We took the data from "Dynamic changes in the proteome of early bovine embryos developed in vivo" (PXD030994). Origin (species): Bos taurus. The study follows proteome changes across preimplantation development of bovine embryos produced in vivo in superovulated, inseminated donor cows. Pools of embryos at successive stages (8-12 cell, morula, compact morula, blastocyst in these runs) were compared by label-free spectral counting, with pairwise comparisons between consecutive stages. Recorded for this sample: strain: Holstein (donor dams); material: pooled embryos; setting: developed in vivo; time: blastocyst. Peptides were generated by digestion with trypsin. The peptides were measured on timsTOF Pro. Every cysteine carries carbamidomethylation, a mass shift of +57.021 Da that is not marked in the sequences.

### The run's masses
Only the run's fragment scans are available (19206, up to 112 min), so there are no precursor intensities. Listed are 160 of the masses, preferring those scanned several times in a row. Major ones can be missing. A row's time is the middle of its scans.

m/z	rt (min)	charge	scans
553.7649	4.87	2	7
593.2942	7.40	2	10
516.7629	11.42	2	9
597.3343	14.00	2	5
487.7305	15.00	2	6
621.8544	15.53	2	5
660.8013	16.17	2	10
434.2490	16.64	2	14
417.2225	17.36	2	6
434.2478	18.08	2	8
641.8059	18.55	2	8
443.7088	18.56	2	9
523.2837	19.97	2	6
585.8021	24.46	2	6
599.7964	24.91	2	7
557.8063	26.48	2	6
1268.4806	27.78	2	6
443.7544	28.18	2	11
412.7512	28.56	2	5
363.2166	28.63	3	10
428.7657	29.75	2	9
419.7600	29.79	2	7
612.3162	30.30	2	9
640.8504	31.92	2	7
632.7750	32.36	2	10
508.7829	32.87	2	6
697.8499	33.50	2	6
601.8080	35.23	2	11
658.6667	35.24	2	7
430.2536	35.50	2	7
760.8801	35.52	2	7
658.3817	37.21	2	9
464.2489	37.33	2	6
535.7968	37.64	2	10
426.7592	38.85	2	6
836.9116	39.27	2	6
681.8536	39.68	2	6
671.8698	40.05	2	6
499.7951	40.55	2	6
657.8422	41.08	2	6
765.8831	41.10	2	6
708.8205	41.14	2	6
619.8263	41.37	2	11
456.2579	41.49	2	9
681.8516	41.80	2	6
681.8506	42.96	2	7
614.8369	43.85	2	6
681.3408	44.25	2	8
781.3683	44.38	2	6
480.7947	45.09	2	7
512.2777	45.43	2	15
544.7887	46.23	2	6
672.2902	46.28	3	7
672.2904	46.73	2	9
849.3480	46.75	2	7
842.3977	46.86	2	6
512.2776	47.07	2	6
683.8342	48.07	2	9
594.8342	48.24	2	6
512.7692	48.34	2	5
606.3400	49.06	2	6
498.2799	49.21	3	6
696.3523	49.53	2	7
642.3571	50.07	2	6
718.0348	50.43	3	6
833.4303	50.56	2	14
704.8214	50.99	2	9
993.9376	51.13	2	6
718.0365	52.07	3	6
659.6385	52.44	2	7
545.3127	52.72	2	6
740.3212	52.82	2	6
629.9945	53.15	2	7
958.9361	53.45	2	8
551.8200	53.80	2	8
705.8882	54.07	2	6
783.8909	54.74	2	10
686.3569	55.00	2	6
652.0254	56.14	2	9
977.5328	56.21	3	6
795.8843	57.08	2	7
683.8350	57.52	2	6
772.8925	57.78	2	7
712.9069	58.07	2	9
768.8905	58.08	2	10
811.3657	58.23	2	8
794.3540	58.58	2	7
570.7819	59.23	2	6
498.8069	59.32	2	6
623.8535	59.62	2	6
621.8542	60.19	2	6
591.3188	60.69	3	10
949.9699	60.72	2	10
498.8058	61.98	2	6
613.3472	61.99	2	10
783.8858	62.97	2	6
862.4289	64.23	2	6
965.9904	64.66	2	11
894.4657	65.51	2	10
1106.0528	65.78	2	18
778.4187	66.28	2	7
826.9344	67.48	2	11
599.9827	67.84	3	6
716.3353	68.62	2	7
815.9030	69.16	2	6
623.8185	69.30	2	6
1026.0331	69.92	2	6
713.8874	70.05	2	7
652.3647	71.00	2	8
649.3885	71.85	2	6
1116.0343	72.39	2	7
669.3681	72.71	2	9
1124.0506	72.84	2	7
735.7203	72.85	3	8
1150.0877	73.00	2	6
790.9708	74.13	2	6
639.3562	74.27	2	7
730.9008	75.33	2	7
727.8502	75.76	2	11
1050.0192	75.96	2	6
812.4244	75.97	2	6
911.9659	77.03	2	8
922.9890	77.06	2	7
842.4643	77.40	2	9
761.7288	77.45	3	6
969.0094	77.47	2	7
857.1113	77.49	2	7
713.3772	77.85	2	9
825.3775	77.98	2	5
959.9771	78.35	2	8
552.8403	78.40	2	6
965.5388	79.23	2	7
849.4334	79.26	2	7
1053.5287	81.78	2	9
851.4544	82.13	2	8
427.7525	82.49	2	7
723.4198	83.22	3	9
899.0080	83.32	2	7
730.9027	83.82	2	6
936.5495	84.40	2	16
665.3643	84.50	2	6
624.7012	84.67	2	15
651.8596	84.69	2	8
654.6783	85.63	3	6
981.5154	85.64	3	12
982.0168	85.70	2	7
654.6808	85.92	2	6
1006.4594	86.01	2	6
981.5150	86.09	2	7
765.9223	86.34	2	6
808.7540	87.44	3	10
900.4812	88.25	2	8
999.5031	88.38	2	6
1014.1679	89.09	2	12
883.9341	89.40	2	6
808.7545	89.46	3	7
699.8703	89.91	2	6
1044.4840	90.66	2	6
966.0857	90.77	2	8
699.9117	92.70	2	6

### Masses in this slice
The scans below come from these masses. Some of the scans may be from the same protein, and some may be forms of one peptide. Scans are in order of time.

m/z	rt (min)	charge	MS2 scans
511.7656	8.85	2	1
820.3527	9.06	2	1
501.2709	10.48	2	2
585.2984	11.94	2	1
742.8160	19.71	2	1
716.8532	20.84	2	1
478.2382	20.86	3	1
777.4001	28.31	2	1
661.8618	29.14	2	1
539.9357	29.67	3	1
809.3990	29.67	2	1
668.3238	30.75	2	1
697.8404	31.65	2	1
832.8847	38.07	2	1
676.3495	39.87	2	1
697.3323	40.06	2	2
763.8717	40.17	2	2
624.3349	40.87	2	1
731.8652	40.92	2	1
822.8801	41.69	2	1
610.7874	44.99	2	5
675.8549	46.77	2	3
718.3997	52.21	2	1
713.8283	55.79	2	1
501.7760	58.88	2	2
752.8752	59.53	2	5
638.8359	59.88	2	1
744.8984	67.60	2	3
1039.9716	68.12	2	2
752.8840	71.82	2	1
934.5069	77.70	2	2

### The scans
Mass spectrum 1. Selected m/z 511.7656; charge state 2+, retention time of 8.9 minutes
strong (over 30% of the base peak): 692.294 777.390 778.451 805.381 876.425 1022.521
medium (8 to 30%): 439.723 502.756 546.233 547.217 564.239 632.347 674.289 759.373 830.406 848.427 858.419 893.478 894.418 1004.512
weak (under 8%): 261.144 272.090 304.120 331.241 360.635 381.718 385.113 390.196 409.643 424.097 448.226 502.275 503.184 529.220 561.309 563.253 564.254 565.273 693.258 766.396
Matched peaks: 448.226: internal YRQ, 502.756: prec-H2O²⁺, 546.233: b4-H2O, 547.217: b4-NH3, 561.309: internal YRQI, 563.253: internal DYRQ, 564.239: b4, 674.289: b5-H2O, 692.294: b5, 778.451: y6, 805.381: b6, 848.427: a7, 876.425: b7, 893.478: y7, 1022.521: prec
Candidate sequences:
* EDYRQIAK - 99%

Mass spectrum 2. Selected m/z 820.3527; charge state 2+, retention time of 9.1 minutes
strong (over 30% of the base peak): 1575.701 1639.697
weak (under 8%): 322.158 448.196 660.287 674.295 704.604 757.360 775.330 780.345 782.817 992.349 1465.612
Matched peaks: 322.158: y2, 1465.612: b12, 1639.697: prec
Candidate sequences:
* VEEVRDAM(+15.99)ENEM(+15.99)R - 60%
* other - 40%

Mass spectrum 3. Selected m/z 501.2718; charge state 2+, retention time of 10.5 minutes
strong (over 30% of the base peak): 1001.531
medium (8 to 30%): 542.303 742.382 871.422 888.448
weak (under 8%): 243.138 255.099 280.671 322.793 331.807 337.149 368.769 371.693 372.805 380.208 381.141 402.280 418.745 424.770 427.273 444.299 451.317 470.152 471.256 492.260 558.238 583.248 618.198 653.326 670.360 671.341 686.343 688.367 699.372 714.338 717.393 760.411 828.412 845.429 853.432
Matched peaks: 371.693: y6-NH3²⁺, 380.208: y6²⁺, 427.273: y3-NH3, 444.299: y3, 492.260: prec-H2O²⁺, 542.303: y4-NH3, 558.238: b5, 670.360: y5-H2O, 671.341: y5-NH3, 686.343: a6, 688.367: y5, 714.338: b6, 742.382: y6-NH3, 871.422: y7-NH3, 888.448: y7, 1001.531: prec
Candidate sequences:
* LEAEDRLR - 99%

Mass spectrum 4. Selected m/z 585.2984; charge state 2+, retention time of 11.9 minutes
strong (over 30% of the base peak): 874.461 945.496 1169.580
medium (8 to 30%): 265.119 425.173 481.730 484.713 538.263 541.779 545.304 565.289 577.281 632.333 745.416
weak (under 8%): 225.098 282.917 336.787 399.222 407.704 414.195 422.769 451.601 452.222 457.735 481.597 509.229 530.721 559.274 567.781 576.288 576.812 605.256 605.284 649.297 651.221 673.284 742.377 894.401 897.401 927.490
Matched peaks: 225.098: b2, 425.173: b4, 538.263: b5, 541.779: y9²⁺, 545.304: y4, 576.288: prec-H2O²⁺, 632.333: y5, 745.416: y6, 874.461: y7, 927.490: y8-H2O, 945.496: y8, 1169.580: prec
Candidate sequences:
* SHAELSEQIR - 99%

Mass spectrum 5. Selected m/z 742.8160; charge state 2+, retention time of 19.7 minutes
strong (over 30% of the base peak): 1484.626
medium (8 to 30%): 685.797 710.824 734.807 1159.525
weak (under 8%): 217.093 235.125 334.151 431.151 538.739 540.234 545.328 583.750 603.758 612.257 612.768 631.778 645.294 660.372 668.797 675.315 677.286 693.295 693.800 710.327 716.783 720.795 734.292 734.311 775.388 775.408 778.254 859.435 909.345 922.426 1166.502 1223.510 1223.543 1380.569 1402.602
Matched peaks: 431.151: b4-NH3, 545.328: y4, 583.750: y9²⁺, 603.758: y10-NH3²⁺, 612.257: y10²⁺, 660.372: y5, 677.286: y11-NH3²⁺, 685.797: y11²⁺, 734.311: prec-NH3²⁺, 775.388: y6, 922.426: y7, 1166.502: y9, 1223.510: y10, 1484.626: prec
Candidate sequences:
* NFGEDM(+15.99)DDERLK - 95%

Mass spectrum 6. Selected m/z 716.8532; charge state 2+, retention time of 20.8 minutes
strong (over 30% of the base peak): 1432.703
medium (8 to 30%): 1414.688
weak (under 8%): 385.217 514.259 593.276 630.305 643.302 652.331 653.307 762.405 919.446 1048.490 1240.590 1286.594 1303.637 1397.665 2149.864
Matched peaks: 385.217: y3, 514.259: y4, 593.276: b9²⁺, 643.302: y5, 652.331: y10²⁺, 919.446: b7, 1048.490: b8, 1286.594: b10, 1432.703: prec
Candidate sequences:
* EYDRLLEEHTK - 99%

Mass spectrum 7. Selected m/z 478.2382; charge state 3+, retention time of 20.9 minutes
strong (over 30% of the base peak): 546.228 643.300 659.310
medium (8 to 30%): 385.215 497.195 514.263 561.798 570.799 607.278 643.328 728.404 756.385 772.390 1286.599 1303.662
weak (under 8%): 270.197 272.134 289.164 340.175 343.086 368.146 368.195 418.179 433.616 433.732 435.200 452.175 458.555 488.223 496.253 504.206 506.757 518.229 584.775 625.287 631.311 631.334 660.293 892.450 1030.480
Same neutral mass as scan 6, in a different charge state and at about the same time. Recurring here: that scan's b10, y3, y4 and y5.
Matched peaks: 272.134: internal DR, 368.195: y3-NH3, 385.215: y3, 435.200: internal YDR, 496.253: y4-H2O, 497.195: internal EEHT, 514.263: y4, 546.228: b4-H2O, 561.798: y9-H2O²⁺, 570.799: y9²⁺, 584.775: b9-NH3²⁺, 625.287: y5-H2O, 643.300: y5, 643.328: y10-H2O²⁺, 659.310: b5-H2O, 660.293: b5-NH3, 756.385: y6, 772.390: b6-H2O, 1030.480: b8-H2O, 1286.599: b10, 1303.662: y10
Candidate sequences:
* EYDRLLEEHTK - 99%

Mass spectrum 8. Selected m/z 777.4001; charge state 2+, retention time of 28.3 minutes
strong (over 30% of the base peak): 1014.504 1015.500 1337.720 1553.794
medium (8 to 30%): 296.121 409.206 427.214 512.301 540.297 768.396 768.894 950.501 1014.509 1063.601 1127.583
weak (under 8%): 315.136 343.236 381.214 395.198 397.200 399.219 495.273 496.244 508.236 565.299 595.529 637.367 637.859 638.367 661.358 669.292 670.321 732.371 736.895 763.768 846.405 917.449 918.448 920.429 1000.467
Matched peaks: 296.121: b3-H2O, 395.198: y3, 409.206: b4-H2O, 427.214: b4, 496.244: y4, 540.297: b5, 637.367: b6, 732.371: y6, 768.396: prec-H2O²⁺, 768.894: prec-NH3²⁺, 846.405: y7, 917.449: y8, 950.501: y9-CH4SO, 1014.504: y9, 1015.500: y9 iso1, 1127.583: y10, 1337.720: y12, 1553.794: prec
Candidate sequences:
* ESPLLPANHVTM(+15.99)TK - 99%

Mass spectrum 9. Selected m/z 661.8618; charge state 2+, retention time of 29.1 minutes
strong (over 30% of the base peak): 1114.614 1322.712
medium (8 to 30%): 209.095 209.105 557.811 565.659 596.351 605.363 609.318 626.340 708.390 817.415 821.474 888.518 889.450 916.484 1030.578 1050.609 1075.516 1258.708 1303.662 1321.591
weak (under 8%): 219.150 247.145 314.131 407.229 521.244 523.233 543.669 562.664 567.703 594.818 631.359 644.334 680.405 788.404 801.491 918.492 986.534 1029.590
Matched peaks: 209.105: b2, 314.131: internal PES, 407.229: y3, 557.811: y10²⁺, 605.363: y5, 609.318: internal PESPVV, 626.340: y11²⁺, 801.491: y7, 817.415: b8, 888.518: y8, 916.484: b9, 1029.590: b10, 1050.609: y10-CH4SO, 1114.614: y10, 1322.712: prec
Candidate sequences:
* AHPESPVVVLM(+15.99)K - 99%

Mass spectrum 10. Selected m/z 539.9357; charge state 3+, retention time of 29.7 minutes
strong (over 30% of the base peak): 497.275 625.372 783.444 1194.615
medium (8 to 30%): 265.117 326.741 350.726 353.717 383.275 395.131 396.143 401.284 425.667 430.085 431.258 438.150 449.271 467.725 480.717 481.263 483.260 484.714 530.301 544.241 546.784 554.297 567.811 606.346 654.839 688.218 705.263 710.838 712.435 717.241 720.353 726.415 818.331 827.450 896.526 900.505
Matched peaks: 265.117: a2, 383.275: y3-H2O, 401.284: y3, 497.275: y9-NH3²⁺, 554.297: y10-NH3²⁺, 625.372: y5, 654.839: y12-NH3²⁺, 726.415: y6, 783.444: y7, 818.331: b7-NH3, 896.526: y8, 1194.615: y11-NH3
Candidate sequences:
* YENSNNLGTSHLLR - 90%

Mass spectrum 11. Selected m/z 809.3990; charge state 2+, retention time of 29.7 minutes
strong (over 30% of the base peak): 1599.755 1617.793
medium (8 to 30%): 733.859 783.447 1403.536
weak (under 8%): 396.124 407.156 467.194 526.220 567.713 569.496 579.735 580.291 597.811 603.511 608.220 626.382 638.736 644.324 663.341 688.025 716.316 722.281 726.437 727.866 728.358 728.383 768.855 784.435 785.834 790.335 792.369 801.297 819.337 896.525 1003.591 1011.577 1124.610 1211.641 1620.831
Matched peaks: 407.156: b3, 597.811: y11-NH3²⁺, 608.220: b5, 663.341: y12²⁺, 722.281: b6, 726.437: y6, 727.866: y13²⁺, 783.447: y7, 896.525: y8, 1124.610: y10, 1211.641: y11, 1617.793: prec
Candidate sequences:
* YENSNNLGTSHLLR - 99%

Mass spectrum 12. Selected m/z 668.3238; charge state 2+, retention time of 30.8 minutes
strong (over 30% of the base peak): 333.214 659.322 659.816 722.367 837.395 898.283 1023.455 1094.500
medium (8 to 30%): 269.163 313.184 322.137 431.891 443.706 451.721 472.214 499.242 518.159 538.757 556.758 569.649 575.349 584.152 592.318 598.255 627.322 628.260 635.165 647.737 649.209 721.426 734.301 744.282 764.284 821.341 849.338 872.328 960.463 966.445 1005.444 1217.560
Matched peaks: 313.184: b3, 333.214: y3, 499.242: b5, 538.757: y10-H2O²⁺, 575.349: y5, 659.322: prec-H2O²⁺, 659.816: prec-NH3²⁺, 722.367: y6, 744.282: b7-NH3, 837.395: y7, 872.328: b8-H2O, 966.445: y8, 1005.444: y9-H2O, 1023.455: y9, 1094.500: y10
Candidate sequences:
* QLAGEDM(+15.99)EISVK - 99%

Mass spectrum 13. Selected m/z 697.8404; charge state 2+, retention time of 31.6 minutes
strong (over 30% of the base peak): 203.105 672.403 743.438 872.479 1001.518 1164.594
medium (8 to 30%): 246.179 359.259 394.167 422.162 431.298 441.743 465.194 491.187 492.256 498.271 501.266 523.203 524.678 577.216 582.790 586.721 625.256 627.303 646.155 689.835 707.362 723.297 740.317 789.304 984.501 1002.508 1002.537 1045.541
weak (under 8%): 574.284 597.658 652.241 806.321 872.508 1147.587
Matched peaks: 203.105: a2, 246.179: y2, 359.259: y3, 394.167: b3, 492.256: y9-H2O²⁺, 501.266: y9²⁺, 523.203: b4, 574.284: y10-NH3²⁺, 582.790: y10²⁺, 652.241: b5, 672.403: y6, 743.438: y7, 872.479: y8, 984.501: y9-NH3, 1001.518: y9, 1164.594: y10
Candidate sequences:
* TEYEEAQNAIVK - 99%

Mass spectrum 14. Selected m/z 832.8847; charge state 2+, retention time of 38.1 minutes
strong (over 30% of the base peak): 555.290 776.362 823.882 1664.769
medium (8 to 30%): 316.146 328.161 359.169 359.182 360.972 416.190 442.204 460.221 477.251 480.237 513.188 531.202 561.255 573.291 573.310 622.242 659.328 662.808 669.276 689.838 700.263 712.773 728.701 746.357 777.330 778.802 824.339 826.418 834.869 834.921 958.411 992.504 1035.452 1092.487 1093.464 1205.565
Matched peaks: 359.169: b3, 442.204: b4-H2O, 460.221: b4, 555.290: b5-H2O, 573.310: b5, 659.328: y6, 746.357: y7, 823.882: prec-H2O²⁺, 1035.452: y10, 1092.487: y11, 1205.565: y12, 1664.769: prec
Candidate sequences:
* NPFTLGDSSSPGQTEK - 90%

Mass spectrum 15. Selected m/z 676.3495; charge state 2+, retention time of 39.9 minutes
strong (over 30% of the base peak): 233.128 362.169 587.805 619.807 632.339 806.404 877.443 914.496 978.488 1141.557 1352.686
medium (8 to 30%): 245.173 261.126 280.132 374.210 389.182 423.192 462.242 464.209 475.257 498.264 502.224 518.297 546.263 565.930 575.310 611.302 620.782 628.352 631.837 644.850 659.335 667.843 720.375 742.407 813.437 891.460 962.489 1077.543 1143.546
Matched peaks: 233.128: internal PY-CO, 261.126: internal PY, 362.169: internal PYT, 374.210: b3, 462.242: y4, 475.257: b4, 587.805: y12-CH4SO²⁺, 611.302: y12-NH3²⁺, 619.807: y12²⁺, 632.339: y6, 667.843: prec-NH3²⁺, 742.407: y8-CH4SO, 806.404: y8, 877.443: y9, 914.496: y10-CH4SO, 978.488: y10, 1141.557: y11
Candidate sequences:
* LPYTASSGLM(+15.99)APK - 99%

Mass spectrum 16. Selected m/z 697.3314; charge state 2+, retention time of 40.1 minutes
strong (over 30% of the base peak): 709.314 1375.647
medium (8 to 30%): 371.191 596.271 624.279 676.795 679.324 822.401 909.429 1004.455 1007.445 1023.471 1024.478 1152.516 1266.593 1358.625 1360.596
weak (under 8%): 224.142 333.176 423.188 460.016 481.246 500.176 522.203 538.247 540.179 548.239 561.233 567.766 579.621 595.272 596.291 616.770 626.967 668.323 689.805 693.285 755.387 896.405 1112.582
Matched peaks: 224.142: b2-H2O, 333.176: y3, 371.191: b3, 595.272: y5, 668.323: b6-NH3, 709.314: y6, 822.401: y7, 896.405: b8-H2O, 909.429: y8, 1023.471: y9, 1024.478: y9 iso1, 1152.516: y10
Candidate sequences:
* QLENSLNDFGEK - 99%

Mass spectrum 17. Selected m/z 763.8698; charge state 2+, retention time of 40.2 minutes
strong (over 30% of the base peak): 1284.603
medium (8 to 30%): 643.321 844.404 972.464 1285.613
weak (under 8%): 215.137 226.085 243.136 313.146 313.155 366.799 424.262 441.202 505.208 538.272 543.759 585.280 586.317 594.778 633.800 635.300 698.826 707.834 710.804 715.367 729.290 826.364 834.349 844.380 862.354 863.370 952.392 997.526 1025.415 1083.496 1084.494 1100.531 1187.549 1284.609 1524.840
Matched peaks: 215.137: a2, 243.136: b2, 585.280: y9-H2O²⁺, 586.317: y4, 633.800: y10-H2O²⁺, 698.826: y11-NH3²⁺, 715.367: y5, 844.404: y6, 972.464: y7, 1083.496: y8-NH3, 1084.494: y8-NH3 iso1, 1100.531: y8, 1187.549: y9, 1284.609: y10
Candidate sequences:
* LEPSQQEEYYLK - 99%

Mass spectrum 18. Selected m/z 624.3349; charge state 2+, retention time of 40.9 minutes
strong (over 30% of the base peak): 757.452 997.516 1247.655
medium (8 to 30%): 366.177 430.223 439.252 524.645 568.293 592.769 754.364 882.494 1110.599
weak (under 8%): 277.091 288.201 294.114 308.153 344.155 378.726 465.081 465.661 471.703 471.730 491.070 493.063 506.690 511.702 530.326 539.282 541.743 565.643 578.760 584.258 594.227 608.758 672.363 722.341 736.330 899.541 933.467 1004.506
Matched peaks: 366.177: b3, 430.223: y4, 439.252: internal LDPL, 568.293: internal PLLED, 672.363: y6, 882.494: y8, 933.467: b8, 997.516: y9, 1004.506: b9, 1110.599: y10, 1247.655: prec
Candidate sequences:
* HLDPLLEDAPK - 99%

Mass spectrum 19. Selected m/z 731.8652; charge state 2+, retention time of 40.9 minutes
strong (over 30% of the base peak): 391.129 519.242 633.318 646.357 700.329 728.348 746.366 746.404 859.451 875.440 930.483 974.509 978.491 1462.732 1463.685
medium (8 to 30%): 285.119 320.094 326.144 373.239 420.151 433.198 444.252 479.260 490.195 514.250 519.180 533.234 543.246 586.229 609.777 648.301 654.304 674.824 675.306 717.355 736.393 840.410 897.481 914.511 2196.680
Matched peaks: 285.119: b3-CH4SO, 420.151: b4, 519.242: y5, 533.234: b5, 700.329: b7-NH3, 717.355: b7, 728.348: y7-H2O, 746.366: y7, 859.451: y8, 930.483: y9
Candidate sequences:
* M(+15.99)SNALAIQVDAEGK - 90%
Likely also present: VAGM(+15.99)DVELTVEER [z=2] - 433.198: y3, 490.195: b5, 633.318: y5, 746.404: y6, 875.440: y7, 974.509: y8

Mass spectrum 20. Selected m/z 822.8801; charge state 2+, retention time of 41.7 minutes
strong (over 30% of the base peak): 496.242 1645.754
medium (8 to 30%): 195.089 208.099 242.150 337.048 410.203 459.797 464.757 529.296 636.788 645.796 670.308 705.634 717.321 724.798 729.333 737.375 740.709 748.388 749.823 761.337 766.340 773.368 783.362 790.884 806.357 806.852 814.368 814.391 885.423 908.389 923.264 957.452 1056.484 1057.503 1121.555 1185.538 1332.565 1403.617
Matched peaks: 242.150: b2, 496.242: y4, 737.375: y6, 761.337: b7, 766.340: y13²⁺, 790.884: prec-CH4SO²⁺, 814.368: prec-NH3²⁺, 908.389: b8, 1056.484: y9, 1185.538: y10, 1332.565: y11, 1403.617: y12
Candidate sequences:
* IQAM(+15.99)ETAM(+15.99)QLSFDK - 99%

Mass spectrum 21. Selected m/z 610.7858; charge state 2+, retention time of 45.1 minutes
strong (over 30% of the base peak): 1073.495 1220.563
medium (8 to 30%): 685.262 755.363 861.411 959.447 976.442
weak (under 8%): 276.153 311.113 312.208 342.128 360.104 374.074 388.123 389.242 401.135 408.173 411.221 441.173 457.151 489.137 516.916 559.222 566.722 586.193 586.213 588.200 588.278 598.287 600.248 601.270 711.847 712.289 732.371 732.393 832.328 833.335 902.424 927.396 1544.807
Matched peaks: 276.153: y2, 342.128: internal PDE, 360.104: internal DED, 389.242: y3, 457.151: internal PDED, 586.193: internal PDEDE, 586.213: b5-H2O, 685.262: internal PDEDEV, 732.371: y6, 832.328: b7, 861.411: y7, 927.396: b8-H2O, 976.442: y8, 1073.495: y9, 1220.563: prec
Candidate sequences:
* FPDEDEVLEK - 99%

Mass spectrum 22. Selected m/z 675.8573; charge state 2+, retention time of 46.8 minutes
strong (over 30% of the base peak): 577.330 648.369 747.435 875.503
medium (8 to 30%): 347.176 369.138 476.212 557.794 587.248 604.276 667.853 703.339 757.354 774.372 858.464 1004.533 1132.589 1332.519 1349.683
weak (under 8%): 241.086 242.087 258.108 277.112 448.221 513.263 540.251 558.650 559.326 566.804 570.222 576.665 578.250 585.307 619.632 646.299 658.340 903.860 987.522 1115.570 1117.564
Matched peaks: 258.108: internal QE, 347.176: b3, 476.212: b4, 557.794: y10-H2O²⁺, 559.326: y5-H2O, 566.804: y10²⁺, 577.330: y5, 587.248: b5-NH3, 604.276: b5, 648.369: y6, 703.339: b6, 747.435: y7, 757.354: b7-NH3, 774.372: b7, 858.464: y8-NH3, 875.503: y8, 987.522: y9-NH3, 1004.533: y9, 1115.570: y10-NH3, 1117.564: b10, 1132.589: y10
Candidate sequences:
* FAQEQVAPFVSK - 99%

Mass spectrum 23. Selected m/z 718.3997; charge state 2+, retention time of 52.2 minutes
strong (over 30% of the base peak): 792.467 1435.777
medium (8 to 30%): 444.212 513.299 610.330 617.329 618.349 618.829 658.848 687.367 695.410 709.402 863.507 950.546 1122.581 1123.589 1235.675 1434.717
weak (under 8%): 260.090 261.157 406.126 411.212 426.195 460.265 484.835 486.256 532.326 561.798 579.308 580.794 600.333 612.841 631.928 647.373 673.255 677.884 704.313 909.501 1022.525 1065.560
Matched peaks: 260.090: internal GDS, 261.157: y2, 486.256: b5, 532.326: internal PALHL, 561.798: y11²⁺, 618.349: y12²⁺, 695.410: y6, 709.402: prec-H2O²⁺, 792.467: y7, 863.507: y8, 950.546: y9, 1065.560: y10, 1122.581: y11, 1123.589: y11 iso1, 1235.675: y12
Candidate sequences:
* SLLGDSAPALHLNK - 99%

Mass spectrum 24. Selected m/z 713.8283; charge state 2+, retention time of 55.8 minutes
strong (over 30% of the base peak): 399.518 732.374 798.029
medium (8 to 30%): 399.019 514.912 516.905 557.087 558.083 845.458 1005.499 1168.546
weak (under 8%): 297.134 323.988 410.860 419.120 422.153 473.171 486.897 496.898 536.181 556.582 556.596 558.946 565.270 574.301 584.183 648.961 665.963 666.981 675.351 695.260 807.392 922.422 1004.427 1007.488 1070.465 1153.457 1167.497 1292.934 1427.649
Matched peaks: 422.153: b3, 574.301: y4, 675.351: y5, 695.260: b5, 732.374: y6, 845.458: y7, 1005.499: y8, 1153.457: b9, 1168.546: y9
Candidate sequences:
* EEYCIGTWNVR - 90%

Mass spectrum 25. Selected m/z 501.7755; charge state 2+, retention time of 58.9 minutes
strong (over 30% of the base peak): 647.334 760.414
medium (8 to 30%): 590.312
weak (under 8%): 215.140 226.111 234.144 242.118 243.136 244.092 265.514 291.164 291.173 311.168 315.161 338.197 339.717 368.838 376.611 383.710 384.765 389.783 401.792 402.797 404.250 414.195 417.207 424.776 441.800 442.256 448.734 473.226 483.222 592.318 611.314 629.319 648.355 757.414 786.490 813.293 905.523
Matched peaks: 215.140: a2, 243.136: b2, 244.092: internal EN, 315.161: y5-H2O²⁺, 404.250: y3, 629.319: y5-H2O, 647.334: y5, 760.414: y6
Candidate sequences:
* ELLENEKK - 60%
* other - 40%

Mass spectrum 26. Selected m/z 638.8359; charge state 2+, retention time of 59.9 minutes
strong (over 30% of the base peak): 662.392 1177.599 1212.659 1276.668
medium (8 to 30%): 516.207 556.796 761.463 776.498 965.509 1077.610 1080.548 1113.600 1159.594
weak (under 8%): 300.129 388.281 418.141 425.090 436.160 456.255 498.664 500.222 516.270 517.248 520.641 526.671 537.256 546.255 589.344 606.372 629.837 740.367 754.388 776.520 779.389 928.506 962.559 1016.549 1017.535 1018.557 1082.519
Matched peaks: 516.207: b5, 629.837: prec-H2O²⁺, 662.392: y6, 761.463: y7, 965.509: y9, 1016.549: y10-CH4SO, 1080.548: y10, 1113.600: y11-CH4SO, 1159.594: y11-H2O, 1177.599: y11, 1276.668: prec
Candidate sequences:
* VPDGM(+15.99)VGFIIGR - 90%

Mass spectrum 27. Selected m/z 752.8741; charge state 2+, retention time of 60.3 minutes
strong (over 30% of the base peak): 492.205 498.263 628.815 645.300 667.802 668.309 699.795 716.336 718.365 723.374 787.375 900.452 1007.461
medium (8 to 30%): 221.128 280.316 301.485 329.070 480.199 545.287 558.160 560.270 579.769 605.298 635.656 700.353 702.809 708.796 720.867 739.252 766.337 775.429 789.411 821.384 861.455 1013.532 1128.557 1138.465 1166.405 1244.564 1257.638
Matched peaks: 221.128: a2, 492.205: b4, 498.263: y4, 605.298: b5, 628.815: y11²⁺, 645.300: y5, 700.353: b6-H2O, 716.336: y6, 718.365: b6, 723.374: y7-CH4SO, 787.375: y7, 789.411: b7, 900.452: y8, 1013.532: y9, 1128.557: y10
Candidate sequences:
* TFQDILAAM(+15.99)PEPR - 99%

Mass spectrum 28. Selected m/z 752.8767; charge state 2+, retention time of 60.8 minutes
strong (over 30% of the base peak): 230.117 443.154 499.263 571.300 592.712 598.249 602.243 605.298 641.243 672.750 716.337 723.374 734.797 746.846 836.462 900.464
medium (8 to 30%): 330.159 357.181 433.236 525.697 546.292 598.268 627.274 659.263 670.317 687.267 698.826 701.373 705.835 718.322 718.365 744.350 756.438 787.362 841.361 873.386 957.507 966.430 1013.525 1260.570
The same precursor as scan 27 and at about the same time. Shared peaks include that scan's b5, b6, y6, y7, y8 and y9.
Matched peaks: 605.298: b5, 627.274: y5-H2O, 716.337: y6, 718.365: b6, 723.374: y7-CH4SO, 744.350: prec-NH3²⁺, 787.362: y7, 900.464: y8, 1013.525: y9
Candidate sequences:
* TFQDILAAM(+15.99)PEPR - 90%

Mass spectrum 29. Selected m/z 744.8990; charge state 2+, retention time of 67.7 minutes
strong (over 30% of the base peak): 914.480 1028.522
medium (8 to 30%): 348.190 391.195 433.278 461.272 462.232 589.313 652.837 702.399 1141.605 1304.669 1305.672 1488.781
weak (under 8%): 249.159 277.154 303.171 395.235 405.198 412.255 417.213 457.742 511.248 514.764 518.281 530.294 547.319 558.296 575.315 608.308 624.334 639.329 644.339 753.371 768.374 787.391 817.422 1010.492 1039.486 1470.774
Matched peaks: 249.159: internal YI-CO, 277.154: internal YI, 348.190: b3, 391.195: internal YIN, 405.198: y3, 433.278: a4, 457.742: y8²⁺, 461.272: b4, 462.232: internal AYIN, 514.764: y9²⁺, 518.281: y4, 547.319: a5, 558.296: b5-NH3, 575.315: b5, 589.313: y5, 639.329: internal PDLALE, 652.837: y11²⁺, 702.399: y6, 787.391: b7, 817.422: y7, 914.480: y8, 1028.522: y9, 1141.605: y10, 1304.669: y11, 1305.672: y11 iso1, 1488.781: prec
Candidate sequences:
* LAYINPDLALEEK - 99%

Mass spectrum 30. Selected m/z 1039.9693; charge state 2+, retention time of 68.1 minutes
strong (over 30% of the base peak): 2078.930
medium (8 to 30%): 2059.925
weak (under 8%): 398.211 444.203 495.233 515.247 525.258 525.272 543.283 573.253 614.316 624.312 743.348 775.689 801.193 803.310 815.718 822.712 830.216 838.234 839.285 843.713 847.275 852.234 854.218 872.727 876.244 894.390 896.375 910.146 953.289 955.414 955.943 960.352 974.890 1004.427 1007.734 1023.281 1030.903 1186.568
Matched peaks: 444.203: b5, 525.272: b6-H2O, 543.283: b6, 614.316: b7, 743.348: b8, 894.390: y7
Candidate sequences:
* AVGDTVAEDEVVCEIETDK - 90%

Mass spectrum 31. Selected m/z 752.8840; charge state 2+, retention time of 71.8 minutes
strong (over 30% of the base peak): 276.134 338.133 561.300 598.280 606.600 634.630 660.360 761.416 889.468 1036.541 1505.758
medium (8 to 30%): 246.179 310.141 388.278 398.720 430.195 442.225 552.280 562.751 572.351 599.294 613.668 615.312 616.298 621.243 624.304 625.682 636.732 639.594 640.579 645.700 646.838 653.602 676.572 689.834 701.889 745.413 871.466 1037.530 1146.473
Matched peaks: 276.134: internal FQ, 338.133: b3-H2O, 561.300: y5, 615.312: internal PELFQ, 616.298: b5, 761.416: y7, 871.466: y8-H2O, 889.468: y8, 1036.541: y9
Candidate sequences:
* EPELFQTVSEGLR - 90%

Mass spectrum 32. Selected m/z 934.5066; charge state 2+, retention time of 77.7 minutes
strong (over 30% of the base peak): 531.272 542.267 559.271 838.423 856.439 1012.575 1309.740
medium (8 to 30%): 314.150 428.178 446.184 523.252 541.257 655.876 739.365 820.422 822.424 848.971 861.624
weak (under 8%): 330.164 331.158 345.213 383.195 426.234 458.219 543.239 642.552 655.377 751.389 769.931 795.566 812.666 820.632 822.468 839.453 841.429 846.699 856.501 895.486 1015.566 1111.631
Matched peaks: 331.158: b4, 426.234: internal PLGSA, 428.178: b5-H2O, 446.184: b5, 531.272: a6, 541.257: b6-H2O, 559.271: b6, 655.377: y13²⁺, 655.876: y13²⁺ iso1, 739.365: b8-H2O, 838.423: b9-H2O, 839.453: y17-H2O²⁺, 856.439: b9, 1012.575: y10, 1111.631: y11, 1309.740: y13
Candidate sequences:
* TASADLPTVPLGSAVEAIR - 90%

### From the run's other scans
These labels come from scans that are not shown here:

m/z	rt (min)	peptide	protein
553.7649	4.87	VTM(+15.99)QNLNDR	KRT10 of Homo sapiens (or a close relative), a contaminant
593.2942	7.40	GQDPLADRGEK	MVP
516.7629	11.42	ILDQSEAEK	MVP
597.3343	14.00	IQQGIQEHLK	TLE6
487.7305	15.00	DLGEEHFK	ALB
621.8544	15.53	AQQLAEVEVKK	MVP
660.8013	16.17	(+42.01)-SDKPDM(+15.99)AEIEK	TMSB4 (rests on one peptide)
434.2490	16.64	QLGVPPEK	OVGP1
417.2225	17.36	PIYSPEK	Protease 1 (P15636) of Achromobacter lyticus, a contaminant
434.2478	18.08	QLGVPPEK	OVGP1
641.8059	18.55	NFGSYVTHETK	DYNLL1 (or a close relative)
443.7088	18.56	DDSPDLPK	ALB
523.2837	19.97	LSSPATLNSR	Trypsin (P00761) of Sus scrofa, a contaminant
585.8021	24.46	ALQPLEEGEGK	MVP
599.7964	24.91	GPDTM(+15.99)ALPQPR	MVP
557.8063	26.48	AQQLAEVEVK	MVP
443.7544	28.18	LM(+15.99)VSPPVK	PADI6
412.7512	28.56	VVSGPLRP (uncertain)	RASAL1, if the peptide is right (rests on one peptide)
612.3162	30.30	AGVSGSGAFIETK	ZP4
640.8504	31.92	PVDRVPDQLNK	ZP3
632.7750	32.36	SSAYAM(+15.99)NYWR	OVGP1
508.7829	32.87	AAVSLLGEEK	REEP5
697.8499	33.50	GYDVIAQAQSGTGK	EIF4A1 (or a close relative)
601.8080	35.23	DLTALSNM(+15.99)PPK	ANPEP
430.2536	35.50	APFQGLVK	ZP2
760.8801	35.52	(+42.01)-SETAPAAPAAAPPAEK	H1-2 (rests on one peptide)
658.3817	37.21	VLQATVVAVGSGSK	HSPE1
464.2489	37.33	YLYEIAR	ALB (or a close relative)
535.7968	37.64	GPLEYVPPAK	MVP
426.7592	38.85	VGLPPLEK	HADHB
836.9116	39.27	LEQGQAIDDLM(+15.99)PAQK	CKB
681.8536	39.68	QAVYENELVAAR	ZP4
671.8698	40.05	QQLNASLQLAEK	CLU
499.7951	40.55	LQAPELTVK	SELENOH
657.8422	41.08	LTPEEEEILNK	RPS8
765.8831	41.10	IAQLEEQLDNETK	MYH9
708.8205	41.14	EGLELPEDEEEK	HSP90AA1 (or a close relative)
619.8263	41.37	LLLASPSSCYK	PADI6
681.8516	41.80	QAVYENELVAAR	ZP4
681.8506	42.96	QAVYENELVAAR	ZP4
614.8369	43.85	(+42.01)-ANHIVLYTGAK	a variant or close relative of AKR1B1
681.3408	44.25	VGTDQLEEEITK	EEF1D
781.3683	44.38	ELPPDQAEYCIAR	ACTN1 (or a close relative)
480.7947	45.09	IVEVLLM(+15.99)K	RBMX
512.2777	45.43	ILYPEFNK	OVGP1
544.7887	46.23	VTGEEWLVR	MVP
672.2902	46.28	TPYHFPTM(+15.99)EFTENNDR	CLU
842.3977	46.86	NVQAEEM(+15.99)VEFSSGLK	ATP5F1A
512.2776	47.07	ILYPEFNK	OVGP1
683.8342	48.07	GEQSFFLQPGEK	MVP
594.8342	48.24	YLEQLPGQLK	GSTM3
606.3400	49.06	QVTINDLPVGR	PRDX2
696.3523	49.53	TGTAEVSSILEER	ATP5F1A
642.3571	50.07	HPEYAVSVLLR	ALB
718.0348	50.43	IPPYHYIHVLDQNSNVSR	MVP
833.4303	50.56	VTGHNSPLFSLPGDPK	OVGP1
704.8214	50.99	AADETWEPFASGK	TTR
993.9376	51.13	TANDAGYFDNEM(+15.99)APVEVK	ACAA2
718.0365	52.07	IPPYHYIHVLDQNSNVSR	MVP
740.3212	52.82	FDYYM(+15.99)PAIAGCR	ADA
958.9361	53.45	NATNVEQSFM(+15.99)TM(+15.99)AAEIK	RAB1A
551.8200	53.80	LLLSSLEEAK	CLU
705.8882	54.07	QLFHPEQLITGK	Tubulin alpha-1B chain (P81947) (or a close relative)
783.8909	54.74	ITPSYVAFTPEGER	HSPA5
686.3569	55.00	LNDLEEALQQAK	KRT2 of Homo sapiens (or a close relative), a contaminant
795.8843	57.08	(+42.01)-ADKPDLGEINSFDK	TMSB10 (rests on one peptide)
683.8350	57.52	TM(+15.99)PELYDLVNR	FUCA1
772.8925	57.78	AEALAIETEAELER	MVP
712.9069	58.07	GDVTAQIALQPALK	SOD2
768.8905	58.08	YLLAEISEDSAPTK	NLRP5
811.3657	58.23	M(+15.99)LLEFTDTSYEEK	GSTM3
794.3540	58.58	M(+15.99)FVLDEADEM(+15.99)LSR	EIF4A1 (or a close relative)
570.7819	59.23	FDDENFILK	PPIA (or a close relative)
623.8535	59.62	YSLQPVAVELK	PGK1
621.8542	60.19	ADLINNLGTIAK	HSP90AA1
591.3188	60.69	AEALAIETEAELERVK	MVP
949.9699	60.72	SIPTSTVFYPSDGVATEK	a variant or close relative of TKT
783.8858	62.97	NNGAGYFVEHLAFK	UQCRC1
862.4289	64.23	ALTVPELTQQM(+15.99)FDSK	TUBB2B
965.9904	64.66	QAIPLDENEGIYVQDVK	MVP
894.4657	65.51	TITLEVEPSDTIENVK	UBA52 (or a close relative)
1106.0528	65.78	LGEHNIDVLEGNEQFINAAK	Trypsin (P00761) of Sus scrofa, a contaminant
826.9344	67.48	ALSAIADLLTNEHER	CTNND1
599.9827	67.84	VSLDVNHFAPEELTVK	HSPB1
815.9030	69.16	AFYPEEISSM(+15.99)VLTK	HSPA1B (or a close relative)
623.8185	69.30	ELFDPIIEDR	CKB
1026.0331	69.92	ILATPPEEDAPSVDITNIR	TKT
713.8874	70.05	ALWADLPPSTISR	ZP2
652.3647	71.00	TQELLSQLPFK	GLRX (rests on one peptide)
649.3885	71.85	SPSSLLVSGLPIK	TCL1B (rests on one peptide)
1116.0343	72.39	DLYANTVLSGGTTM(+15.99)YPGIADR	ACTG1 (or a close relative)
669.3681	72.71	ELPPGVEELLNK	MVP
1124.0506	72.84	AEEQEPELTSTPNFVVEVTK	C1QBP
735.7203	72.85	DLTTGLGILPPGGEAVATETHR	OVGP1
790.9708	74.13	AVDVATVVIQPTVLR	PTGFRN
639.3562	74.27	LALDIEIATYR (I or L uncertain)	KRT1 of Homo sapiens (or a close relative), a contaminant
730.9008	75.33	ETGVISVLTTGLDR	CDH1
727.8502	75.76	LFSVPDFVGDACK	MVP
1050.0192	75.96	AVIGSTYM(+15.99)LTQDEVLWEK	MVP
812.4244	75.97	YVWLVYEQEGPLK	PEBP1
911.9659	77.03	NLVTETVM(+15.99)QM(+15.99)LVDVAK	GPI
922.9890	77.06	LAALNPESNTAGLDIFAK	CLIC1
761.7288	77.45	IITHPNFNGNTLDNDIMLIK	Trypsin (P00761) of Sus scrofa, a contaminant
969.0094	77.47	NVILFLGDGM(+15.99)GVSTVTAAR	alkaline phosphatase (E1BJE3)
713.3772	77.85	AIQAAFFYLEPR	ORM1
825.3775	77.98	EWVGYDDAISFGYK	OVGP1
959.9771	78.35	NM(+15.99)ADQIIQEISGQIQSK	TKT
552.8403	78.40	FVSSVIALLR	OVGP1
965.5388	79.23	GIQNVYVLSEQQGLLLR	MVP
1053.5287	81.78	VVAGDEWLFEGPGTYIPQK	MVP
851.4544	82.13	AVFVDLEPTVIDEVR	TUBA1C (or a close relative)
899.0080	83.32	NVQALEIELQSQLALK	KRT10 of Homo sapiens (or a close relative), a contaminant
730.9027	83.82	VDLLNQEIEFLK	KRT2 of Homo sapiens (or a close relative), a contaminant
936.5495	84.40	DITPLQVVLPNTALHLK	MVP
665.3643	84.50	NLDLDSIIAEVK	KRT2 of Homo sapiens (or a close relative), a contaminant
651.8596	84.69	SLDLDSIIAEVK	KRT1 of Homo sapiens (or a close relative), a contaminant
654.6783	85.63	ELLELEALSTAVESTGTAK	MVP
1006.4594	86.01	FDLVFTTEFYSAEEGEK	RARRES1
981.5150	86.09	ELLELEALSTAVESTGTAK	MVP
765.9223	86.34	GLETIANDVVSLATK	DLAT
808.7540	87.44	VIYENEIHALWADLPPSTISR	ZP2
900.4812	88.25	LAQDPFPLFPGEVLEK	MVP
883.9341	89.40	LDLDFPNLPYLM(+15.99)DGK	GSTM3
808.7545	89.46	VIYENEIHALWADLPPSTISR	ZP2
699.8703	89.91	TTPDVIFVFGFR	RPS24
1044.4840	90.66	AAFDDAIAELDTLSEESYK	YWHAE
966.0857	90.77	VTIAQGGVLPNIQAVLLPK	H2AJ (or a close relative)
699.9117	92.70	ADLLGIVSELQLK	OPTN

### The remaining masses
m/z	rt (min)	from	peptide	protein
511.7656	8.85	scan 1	EDYRQIAK	STIP1
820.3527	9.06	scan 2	VEEVRDAM(+15.99)ENEM(+15.99)R (uncertain)	IMMT, if the peptide is right
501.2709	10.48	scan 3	LEAEDRLR	AGT
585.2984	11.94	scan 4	SHAELSEQIR	MIA3
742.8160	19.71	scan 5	NFGEDM(+15.99)DDERLK	PABPC1
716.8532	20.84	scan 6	EYDRLLEEHTK	BCAP31
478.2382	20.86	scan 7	EYDRLLEEHTK	BCAP31
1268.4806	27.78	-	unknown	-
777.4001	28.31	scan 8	ESPLLPANHVTM(+15.99)TK	IARS2
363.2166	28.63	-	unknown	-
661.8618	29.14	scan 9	AHPESPVVVLM(+15.99)K	A4GALT
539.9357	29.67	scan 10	YENSNNLGTSHLLR	UQCRC2
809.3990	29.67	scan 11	YENSNNLGTSHLLR	UQCRC2
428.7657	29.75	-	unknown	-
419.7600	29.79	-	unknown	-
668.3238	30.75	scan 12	QLAGEDM(+15.99)EISVK	CAPN1
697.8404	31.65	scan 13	TEYEEAQNAIVK	MSH2
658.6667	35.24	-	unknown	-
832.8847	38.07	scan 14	NPFTLGDSSSPGQTEK	ZNF259
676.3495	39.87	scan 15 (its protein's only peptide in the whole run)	LPYTASSGLM(+15.99)APK	ATP6AP1 (rests on one peptide)
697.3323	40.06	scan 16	QLENSLNDFGEK	TARS1
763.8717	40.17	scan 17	LEPSQQEEYYLK	LCAT
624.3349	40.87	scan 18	HLDPLLEDAPK	SLC27A4
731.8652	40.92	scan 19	M(+15.99)SNALAIQVDAEGK	SNW1
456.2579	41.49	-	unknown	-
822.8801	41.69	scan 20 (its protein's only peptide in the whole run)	IQAM(+15.99)ETAM(+15.99)QLSFDK	GEMIN8 (rests on one peptide)
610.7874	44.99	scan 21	FPDEDEVLEK	EIF2S2
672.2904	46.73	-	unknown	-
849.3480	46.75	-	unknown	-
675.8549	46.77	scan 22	FAQEQVAPFVSK	ACADSB
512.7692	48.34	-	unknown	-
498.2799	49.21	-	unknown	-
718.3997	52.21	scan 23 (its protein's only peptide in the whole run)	SLLGDSAPALHLNK	AGFG1 (rests on one peptide)
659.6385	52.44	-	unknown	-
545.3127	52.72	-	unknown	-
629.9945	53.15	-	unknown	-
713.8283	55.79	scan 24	EEYCIGTWNVR	CFDP2
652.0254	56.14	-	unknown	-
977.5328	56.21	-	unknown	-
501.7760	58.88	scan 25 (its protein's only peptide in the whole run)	ELLENEKK (uncertain)	ASPM, if the peptide is right (rests on one peptide)
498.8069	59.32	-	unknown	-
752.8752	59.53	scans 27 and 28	TFQDILAAM(+15.99)PEPR	HYAL1
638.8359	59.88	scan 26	VPDGM(+15.99)VGFIIGR	FUBP1
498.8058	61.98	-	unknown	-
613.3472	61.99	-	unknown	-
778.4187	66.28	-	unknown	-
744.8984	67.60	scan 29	LAYINPDLALEEK	STIP1
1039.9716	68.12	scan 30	AVGDTVAEDEVVCEIETDK	DLST
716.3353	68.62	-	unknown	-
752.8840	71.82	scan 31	EPELFQTVSEGLR	EHD1
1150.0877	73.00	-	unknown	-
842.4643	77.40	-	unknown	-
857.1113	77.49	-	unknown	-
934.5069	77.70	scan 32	TASADLPTVPLGSAVEAIR	IMMT
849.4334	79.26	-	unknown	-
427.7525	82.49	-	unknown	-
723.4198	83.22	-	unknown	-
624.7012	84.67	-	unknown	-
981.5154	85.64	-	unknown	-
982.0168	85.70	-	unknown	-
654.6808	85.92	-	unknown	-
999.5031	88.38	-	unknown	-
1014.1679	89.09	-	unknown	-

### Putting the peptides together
- Scans 1 and 29: 2 peptides of Stress-induced-phosphoprotein 1 (STIP1, Q3ZBZ8). These scans cover residues 294-301 and 352-364 of its 543 residues.